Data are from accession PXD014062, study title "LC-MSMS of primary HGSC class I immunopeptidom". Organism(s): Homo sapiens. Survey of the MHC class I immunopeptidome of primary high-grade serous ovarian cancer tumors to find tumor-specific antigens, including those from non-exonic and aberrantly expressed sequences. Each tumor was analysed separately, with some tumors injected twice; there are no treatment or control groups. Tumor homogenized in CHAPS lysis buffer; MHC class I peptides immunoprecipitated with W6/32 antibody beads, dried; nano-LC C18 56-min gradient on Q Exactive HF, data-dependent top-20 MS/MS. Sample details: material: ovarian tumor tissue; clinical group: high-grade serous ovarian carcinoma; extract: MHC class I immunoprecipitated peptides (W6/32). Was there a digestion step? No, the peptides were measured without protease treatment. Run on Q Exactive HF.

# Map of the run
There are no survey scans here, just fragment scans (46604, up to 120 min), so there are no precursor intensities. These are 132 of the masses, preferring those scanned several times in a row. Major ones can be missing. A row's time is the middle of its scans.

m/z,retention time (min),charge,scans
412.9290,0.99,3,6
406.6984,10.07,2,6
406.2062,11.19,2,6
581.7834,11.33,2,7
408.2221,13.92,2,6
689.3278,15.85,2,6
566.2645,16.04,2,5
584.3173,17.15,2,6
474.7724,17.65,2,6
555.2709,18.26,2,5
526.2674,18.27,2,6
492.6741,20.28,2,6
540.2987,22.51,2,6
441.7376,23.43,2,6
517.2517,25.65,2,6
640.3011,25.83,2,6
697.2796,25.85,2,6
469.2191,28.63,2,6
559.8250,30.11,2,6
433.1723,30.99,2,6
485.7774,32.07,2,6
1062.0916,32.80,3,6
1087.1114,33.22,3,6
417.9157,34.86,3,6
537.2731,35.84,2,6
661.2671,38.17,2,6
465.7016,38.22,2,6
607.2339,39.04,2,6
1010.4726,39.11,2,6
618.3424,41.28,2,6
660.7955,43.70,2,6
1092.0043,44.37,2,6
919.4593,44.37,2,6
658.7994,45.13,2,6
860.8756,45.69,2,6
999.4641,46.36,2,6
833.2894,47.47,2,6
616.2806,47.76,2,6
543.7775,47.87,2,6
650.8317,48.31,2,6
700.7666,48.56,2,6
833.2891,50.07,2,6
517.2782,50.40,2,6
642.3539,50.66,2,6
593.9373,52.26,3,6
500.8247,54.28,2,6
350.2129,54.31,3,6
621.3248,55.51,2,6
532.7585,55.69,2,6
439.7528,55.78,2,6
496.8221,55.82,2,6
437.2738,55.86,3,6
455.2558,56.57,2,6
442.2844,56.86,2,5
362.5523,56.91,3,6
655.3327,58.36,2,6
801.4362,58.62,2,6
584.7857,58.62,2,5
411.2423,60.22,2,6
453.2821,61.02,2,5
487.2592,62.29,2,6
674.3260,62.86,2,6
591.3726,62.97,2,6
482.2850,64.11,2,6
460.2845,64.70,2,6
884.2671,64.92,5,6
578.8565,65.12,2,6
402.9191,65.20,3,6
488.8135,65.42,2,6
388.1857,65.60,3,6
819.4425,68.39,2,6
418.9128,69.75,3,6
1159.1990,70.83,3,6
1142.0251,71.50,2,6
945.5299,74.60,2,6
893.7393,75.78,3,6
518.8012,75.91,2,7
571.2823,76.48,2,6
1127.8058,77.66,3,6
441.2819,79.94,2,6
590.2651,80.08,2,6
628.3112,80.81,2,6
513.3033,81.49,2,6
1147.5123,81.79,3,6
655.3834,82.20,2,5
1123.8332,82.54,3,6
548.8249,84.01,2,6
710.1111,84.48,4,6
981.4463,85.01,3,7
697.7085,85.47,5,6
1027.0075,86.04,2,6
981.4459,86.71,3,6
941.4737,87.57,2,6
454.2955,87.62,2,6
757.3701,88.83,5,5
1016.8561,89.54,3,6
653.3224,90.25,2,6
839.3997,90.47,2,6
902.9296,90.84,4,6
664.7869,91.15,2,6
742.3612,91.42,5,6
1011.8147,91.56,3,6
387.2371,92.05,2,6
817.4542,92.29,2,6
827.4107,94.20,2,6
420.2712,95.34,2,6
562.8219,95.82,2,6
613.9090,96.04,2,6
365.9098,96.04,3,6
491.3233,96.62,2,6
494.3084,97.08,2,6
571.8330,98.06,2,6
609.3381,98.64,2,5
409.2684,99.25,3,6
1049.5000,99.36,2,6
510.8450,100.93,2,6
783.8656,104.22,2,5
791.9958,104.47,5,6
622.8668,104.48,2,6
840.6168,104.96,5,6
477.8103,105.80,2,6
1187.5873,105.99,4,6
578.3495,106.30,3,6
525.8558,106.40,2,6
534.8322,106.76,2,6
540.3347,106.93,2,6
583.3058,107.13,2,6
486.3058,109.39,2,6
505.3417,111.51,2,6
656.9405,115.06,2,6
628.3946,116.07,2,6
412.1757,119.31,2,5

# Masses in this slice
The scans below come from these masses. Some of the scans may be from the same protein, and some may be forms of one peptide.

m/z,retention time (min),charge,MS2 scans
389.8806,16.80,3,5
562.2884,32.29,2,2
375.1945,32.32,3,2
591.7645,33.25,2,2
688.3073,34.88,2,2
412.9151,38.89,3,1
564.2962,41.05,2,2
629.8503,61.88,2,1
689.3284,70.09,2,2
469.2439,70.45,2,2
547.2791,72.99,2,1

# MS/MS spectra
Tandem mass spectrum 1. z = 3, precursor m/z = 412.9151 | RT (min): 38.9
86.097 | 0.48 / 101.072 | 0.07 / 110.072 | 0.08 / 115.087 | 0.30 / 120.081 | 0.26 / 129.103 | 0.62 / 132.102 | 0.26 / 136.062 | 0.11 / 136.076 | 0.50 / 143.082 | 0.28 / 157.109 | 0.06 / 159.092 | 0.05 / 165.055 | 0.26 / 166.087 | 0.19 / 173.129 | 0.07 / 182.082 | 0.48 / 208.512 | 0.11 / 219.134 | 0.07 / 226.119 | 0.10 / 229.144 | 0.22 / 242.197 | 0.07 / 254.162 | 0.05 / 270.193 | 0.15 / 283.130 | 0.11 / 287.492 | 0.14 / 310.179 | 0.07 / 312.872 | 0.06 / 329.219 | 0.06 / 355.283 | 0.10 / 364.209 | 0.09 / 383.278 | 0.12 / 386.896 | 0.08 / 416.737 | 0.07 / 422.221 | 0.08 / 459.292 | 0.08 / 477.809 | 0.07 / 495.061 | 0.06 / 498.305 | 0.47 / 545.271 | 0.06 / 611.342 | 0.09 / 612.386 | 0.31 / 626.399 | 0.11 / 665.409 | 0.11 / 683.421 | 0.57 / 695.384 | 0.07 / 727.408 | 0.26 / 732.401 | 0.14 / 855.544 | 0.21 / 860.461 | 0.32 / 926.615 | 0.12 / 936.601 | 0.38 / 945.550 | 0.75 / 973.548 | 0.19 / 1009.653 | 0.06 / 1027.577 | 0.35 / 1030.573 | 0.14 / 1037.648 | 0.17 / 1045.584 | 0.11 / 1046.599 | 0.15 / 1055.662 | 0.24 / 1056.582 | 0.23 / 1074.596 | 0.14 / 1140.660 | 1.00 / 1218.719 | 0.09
Top hit: RLIDKTKVTY
Probability correct: 0.99
Also possible: none
Peak assignments: 86.097 is immonium L/I; 136.076 is immonium Y; 182.082 is y1; 242.197 is a2; 270.193 is b2; 283.130 is y2; 329.219 is internal-TKV; 355.283 is a3; 383.278 is b3; 477.809 is b8 2+; 498.305 is b4; 611.342 is y5; 626.399 is b5; 855.544 is b7; 936.601 is b8-H2O; 1037.648 is b9-H2O; 1055.662 is b9

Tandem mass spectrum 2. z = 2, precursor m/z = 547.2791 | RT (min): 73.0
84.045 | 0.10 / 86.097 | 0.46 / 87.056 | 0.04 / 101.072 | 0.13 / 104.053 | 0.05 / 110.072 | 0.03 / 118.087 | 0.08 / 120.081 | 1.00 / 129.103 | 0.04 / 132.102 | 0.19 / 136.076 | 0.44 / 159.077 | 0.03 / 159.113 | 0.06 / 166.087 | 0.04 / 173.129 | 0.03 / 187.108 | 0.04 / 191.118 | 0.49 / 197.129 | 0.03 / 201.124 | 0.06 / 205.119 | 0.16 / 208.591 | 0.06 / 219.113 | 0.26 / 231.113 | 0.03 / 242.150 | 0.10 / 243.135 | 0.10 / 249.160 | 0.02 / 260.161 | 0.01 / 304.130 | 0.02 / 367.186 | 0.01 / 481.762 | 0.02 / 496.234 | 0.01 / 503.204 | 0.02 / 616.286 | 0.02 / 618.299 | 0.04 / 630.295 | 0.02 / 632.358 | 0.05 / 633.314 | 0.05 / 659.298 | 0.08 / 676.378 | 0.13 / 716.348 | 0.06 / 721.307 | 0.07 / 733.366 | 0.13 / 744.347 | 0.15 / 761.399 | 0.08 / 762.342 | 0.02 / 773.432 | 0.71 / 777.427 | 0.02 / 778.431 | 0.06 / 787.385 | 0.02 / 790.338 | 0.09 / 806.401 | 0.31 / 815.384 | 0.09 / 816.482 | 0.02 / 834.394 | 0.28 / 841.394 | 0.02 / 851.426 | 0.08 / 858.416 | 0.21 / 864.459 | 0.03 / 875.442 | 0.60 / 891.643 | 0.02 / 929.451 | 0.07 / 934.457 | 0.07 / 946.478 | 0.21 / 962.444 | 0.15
Top hit: FANERCLQL
Probability correct: 0.99
Also possible: none
Peak assignments: 84.045 is immonium E-H2O; 86.097 is immonium L/I; 87.056 is immonium N; 101.072 is immonium Q; 120.081 is immonium F; 132.102 is y1; 191.118 is a2; 219.113 is b2; 242.150 is y2-H2O; 243.135 is y2-NH3; 260.161 is y2; 503.204 is internal-NERC; 618.299 is b5; 632.358 is y5; 721.307 is b6; 761.399 is y6; 806.401 is a7; 834.394 is b7; 858.416 is y7-NH3; 875.442 is y7; 929.451 is y8-NH3; 934.457 is a8; 946.478 is y8; 962.444 is b8

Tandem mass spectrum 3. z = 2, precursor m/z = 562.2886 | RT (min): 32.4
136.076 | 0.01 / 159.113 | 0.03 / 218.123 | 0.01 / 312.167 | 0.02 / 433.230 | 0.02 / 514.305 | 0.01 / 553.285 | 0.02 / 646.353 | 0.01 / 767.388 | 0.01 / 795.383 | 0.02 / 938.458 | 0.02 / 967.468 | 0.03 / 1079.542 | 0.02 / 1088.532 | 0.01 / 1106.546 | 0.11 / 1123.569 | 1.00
Top hit: RTYVGSMPGR
Probability correct: 0.60
Also possible: none
Peak assignments: 136.076 is immonium Y; 312.167 is y3-NH3; 553.285 is precursor-H2O 2+; 767.388 is a7; 795.383 is b7; 967.468 is y9; 1123.569 is precursor

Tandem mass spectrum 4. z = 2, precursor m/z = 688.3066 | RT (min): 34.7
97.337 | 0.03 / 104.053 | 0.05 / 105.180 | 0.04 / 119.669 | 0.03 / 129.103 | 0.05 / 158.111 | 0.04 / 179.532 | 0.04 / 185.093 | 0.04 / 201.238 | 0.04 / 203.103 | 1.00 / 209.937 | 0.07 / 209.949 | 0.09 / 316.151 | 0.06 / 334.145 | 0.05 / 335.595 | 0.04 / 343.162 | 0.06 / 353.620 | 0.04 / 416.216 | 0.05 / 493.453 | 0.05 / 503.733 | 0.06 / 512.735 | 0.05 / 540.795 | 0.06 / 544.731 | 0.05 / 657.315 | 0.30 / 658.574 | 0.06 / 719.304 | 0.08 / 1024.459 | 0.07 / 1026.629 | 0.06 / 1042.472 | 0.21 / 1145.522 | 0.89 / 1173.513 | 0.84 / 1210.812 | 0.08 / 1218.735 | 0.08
Top hit: SPRMGQPGSGSMPS
Probability correct: 0.90
Also possible: none
Peak assignments: 104.053 is immonium M; 185.093 is b2; 203.103 is y2; 334.145 is y3; 512.735 is b11-H2O 2+; 657.315 is b6; 719.304 is y8; 1024.459 is b11-H2O; 1042.472 is b11; 1145.522 is a12; 1173.513 is b12

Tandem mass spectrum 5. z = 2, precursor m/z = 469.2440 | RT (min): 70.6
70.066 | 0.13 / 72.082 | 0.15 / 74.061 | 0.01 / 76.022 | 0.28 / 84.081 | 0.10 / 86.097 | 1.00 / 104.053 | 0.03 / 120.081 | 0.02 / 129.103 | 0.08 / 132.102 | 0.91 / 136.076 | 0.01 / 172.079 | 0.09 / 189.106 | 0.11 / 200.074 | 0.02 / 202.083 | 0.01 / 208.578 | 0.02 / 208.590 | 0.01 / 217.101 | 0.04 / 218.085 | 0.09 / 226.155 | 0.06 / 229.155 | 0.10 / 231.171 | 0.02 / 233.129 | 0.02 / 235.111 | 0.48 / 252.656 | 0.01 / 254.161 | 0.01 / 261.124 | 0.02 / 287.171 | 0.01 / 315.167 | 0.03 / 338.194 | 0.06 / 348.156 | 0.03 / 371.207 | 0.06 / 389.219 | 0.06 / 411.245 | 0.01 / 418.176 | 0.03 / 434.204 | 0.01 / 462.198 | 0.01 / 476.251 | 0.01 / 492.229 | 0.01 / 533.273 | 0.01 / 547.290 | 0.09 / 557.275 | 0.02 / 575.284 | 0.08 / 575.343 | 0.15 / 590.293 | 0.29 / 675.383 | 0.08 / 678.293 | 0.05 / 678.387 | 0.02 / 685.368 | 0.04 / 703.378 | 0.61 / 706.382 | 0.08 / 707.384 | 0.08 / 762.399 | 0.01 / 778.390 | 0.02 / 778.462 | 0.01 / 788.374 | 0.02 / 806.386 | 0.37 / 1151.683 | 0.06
Top hit: KPYSGGLCL
Probability correct: 0.99
Also possible: none
Peak assignments: 70.066 is immonium P; 84.081 is immonium K-NH3; 86.097 is immonium L/I; 132.102 is y1; 136.076 is immonium Y; 202.083 is internal-SGG; 217.101 is y2-H2O; 226.155 is b2; 233.129 is internal-PY-CO; 235.111 is y2; 261.124 is internal-PY; 315.167 is internal-SGGL; 348.156 is internal-PYS; 371.207 is b3-H2O; 389.219 is b3; 462.198 is internal-PYSGG; 476.251 is b4; 533.273 is b5; 575.284 is internal-PYSGGL; 590.293 is b6; 675.383 is a7; 685.368 is b7-H2O; 703.378 is b7; 778.390 is a8; 788.374 is b8-H2O; 806.386 is b8

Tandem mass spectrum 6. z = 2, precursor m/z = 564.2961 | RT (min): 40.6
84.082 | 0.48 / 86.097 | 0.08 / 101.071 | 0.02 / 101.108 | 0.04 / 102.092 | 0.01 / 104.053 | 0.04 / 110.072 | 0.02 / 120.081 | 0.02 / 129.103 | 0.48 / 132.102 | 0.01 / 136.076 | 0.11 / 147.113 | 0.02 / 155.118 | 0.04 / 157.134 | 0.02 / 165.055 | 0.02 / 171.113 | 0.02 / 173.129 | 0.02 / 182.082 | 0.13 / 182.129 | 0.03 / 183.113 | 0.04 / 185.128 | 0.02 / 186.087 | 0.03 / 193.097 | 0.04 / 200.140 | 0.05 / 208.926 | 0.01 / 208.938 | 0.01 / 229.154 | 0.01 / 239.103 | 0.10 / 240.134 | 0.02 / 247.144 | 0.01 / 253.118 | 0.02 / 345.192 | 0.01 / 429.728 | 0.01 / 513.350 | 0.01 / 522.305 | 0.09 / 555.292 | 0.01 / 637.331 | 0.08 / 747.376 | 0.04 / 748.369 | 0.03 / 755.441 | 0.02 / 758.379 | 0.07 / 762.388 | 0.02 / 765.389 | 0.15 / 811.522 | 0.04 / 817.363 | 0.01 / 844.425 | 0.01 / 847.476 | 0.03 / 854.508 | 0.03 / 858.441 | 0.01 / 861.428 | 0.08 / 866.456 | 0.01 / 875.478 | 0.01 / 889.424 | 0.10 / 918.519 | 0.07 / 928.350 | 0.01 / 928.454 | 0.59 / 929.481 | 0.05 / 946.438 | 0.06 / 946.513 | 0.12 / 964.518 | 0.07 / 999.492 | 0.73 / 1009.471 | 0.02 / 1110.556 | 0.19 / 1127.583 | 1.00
Top hit: KAYQDRLAY
Probability correct: 0.99
Also possible: none
Peak assignments: 84.082 is immonium K-NH3; 86.097 is immonium L/I; 101.071 is immonium Q; 101.108 is a1; 136.076 is immonium Y; 157.134 is internal-LA-CO; 182.082 is y1; 182.129 is b2-H2O; 183.113 is b2-NH3; 185.128 is internal-LA; 200.140 is b2; 253.118 is y2; 345.192 is b3-H2O; 429.728 is b7-NH3 2+; 522.305 is y4; 555.292 is precursor-H2O 2+; 637.331 is y5; 747.376 is y6-H2O; 748.369 is y6-NH3; 762.388 is b6; 765.389 is y6; 847.476 is a7; 858.441 is b7-NH3; 875.478 is b7; 918.519 is a8; 928.454 is y7; 929.481 is b8-NH3; 946.513 is b8; 999.492 is y8; 1127.583 is precursor

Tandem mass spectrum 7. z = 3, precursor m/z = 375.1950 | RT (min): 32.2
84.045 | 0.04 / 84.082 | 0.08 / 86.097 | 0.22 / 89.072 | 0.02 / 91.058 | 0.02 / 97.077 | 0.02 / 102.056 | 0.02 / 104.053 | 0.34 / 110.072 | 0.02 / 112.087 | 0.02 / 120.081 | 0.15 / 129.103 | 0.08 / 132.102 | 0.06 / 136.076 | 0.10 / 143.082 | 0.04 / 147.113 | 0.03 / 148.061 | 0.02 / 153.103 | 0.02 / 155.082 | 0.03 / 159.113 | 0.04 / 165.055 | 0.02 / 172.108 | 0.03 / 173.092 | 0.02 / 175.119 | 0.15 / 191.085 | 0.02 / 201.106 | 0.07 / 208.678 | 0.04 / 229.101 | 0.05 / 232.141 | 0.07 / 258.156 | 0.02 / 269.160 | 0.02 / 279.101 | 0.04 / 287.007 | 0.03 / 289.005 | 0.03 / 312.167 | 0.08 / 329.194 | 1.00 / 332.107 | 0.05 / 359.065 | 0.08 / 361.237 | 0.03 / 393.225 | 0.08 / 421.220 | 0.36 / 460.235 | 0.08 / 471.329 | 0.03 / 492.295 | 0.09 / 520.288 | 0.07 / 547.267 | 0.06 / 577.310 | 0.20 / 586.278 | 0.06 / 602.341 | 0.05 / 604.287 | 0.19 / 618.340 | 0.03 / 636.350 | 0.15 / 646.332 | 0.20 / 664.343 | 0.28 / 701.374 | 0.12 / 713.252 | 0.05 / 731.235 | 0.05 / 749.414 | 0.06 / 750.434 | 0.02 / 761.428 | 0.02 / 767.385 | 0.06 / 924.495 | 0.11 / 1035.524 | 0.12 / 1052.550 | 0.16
Top hit: RTYVGSMPGR
Probability correct: 0.99
Also possible: none
Peak assignments: 104.053 is immonium M; 112.087 is immonium R-NH3; 136.076 is immonium Y; 155.082 is internal-PG; 175.119 is y1; 201.106 is internal-MP-CO; 229.101 is internal-MP; 232.141 is y2; 258.156 is b2; 312.167 is y3-NH3; 329.194 is y3; 393.225 is a3; 421.220 is b3; 460.235 is y4; 492.295 is a4; 520.288 is b4; 547.267 is y5; 577.310 is b5; 586.278 is y6-H2O; 604.287 is y6; 636.350 is a6; 646.332 is b6-H2O; 664.343 is b6

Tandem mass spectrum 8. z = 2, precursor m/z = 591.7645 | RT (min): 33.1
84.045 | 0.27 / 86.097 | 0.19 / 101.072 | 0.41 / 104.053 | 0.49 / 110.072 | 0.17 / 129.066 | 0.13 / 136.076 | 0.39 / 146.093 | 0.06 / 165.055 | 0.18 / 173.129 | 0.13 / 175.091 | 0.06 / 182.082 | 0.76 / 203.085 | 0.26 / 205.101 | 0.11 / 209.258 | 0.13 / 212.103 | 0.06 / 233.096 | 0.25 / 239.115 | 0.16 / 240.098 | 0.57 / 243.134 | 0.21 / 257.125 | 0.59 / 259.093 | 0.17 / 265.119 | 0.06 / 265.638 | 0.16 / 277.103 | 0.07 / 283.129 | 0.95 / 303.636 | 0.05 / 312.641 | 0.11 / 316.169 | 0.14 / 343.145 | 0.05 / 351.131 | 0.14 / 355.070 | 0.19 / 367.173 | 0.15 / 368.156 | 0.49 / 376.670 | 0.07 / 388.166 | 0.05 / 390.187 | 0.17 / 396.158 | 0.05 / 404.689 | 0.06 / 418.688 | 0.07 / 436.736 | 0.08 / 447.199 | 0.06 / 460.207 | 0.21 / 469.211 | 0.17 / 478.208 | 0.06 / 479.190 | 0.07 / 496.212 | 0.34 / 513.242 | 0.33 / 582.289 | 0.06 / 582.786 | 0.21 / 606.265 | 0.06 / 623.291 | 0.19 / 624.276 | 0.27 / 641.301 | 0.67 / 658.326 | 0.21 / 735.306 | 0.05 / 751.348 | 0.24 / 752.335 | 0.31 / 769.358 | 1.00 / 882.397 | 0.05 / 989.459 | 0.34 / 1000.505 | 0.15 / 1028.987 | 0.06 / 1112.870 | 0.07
Top hit: QQQQQQMTY
Probability correct: 0.99
Also possible: none
Peak assignments: 84.045 is immonium Q-NH3; 101.072 is a1; 104.053 is immonium M; 136.076 is immonium Y; 182.082 is y1; 205.101 is internal-MT-CO; 233.096 is internal-MT; 239.115 is b2-H2O; 240.098 is b2-NH3; 257.125 is b2; 265.119 is y2-H2O; 283.129 is y2; 367.173 is b3-H2O; 368.156 is b3-NH3; 388.166 is internal-QQM; 396.158 is y3-H2O; 496.212 is b4-NH3; 513.242 is b4; 623.291 is b5-H2O; 624.276 is b5-NH3; 641.301 is b5; 751.348 is b6-H2O; 752.335 is b6-NH3; 769.358 is b6; 882.397 is b7-H2O

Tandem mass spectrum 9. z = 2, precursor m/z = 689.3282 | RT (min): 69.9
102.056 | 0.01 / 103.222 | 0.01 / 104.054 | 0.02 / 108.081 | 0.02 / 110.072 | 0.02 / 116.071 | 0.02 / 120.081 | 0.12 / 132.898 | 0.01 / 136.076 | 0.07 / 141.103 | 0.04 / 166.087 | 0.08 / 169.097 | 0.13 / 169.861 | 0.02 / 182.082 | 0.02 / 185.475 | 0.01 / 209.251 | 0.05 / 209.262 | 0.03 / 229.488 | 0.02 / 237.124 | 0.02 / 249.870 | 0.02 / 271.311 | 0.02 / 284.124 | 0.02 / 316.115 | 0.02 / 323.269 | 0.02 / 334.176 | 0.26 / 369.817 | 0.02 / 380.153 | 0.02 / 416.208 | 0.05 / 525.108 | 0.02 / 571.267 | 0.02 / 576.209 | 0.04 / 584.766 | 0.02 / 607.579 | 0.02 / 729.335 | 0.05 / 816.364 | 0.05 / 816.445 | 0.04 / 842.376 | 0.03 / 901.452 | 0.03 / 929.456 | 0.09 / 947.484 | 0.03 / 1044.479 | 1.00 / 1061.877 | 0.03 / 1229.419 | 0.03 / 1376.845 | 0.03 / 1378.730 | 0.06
Top hit: RQMPSESLDPAF
Probability correct: 0.99
Also possible: none
Peak assignments: 102.056 is immonium E; 104.054 is immonium M; 120.081 is immonium F; 141.103 is internal-PA-CO; 166.087 is y1; 169.097 is internal-PA; 237.124 is y2; 284.124 is internal-DPA; 334.176 is y3; 416.208 is b3; 571.267 is b10 2+; 729.335 is b6; 816.364 is b7; 901.452 is a8; 929.456 is b8; 1044.479 is b9

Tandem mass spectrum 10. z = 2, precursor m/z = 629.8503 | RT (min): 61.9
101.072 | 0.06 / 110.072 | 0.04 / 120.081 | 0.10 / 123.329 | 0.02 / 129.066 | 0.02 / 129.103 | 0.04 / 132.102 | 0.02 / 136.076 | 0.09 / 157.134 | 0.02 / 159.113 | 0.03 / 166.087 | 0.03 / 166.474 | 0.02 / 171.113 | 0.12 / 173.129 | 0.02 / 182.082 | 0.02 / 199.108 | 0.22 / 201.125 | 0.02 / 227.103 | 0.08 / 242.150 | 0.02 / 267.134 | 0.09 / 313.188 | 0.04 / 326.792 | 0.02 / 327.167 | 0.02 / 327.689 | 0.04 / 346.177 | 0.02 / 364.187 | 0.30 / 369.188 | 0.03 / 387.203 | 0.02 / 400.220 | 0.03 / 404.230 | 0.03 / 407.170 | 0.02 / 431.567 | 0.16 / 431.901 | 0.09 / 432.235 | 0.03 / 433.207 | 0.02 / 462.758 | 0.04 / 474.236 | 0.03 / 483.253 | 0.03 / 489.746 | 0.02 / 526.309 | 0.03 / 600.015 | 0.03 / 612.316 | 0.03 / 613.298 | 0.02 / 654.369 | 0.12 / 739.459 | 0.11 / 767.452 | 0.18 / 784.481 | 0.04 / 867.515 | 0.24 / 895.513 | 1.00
Top hit: RQIQQIQPTF
Probability correct: 0.99
Also possible: none
Peak assignments: 101.072 is immonium Q; 120.081 is immonium F; 166.087 is y1; 171.113 is internal-PT-CO; 199.108 is internal-PT; 242.150 is internal-QI; 267.134 is y2; 327.167 is internal-QPT; 327.689 is b5 2+; 346.177 is y3-H2O; 364.187 is y3; 474.236 is y4-H2O; 526.309 is b4; 654.369 is b5; 739.459 is a6; 767.452 is b6; 867.515 is a7; 895.513 is b7

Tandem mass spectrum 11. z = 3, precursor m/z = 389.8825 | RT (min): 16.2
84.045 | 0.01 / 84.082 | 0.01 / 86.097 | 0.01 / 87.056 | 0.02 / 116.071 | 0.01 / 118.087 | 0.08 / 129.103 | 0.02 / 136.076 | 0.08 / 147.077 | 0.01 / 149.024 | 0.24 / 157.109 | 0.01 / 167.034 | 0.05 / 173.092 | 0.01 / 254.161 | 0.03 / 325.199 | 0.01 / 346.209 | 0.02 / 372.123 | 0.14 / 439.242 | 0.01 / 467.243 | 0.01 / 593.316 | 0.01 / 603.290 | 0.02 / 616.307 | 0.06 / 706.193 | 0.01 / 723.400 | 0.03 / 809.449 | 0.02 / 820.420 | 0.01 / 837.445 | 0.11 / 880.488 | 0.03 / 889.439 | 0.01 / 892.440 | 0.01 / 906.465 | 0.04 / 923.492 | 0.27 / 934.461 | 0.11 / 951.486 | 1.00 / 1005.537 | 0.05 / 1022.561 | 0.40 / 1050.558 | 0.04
Top hit: RPANQRNNVV
Probability correct: 0.99
Also possible: none
Peak assignments: 84.045 is immonium Q-NH3; 87.056 is immonium N; 118.087 is y1; 254.161 is b2; 325.199 is b3; 439.242 is b4; 467.243 is b8-H2O 2+; 723.400 is b6; 809.449 is a7; 820.420 is b7-NH3; 837.445 is b7; 923.492 is a8; 934.461 is b8-NH3; 951.486 is b8; 1022.561 is a9; 1050.558 is b9

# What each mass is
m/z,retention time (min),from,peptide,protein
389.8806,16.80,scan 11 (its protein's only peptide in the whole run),RPANQRNNVV,PARD6B (rests on one peptide)
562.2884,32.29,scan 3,RTYVGSMPGR (uncertain),"LONP2, if the peptide is right"
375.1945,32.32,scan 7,RTYVGSMPGR,LONP2
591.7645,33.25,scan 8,QQQQQQMTY,ATRX
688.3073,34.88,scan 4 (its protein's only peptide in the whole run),SPRMGQPGSGSMPS,ATXN2 (rests on one peptide)
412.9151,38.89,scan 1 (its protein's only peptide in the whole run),RLIDKTKVTY,DMWD (rests on one peptide)
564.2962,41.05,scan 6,KAYQDRLAY,IQGAP1
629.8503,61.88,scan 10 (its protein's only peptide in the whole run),RQIQQIQPTF,CHD9 (rests on one peptide)
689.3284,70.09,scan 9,RQMPSESLDPAF,ABRAXAS2
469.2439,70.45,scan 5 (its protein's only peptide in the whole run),KPYSGGLCL,FAM53C (rests on one peptide)
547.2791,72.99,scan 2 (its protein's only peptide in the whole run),FANERCLQL,SPDL1 (rests on one peptide)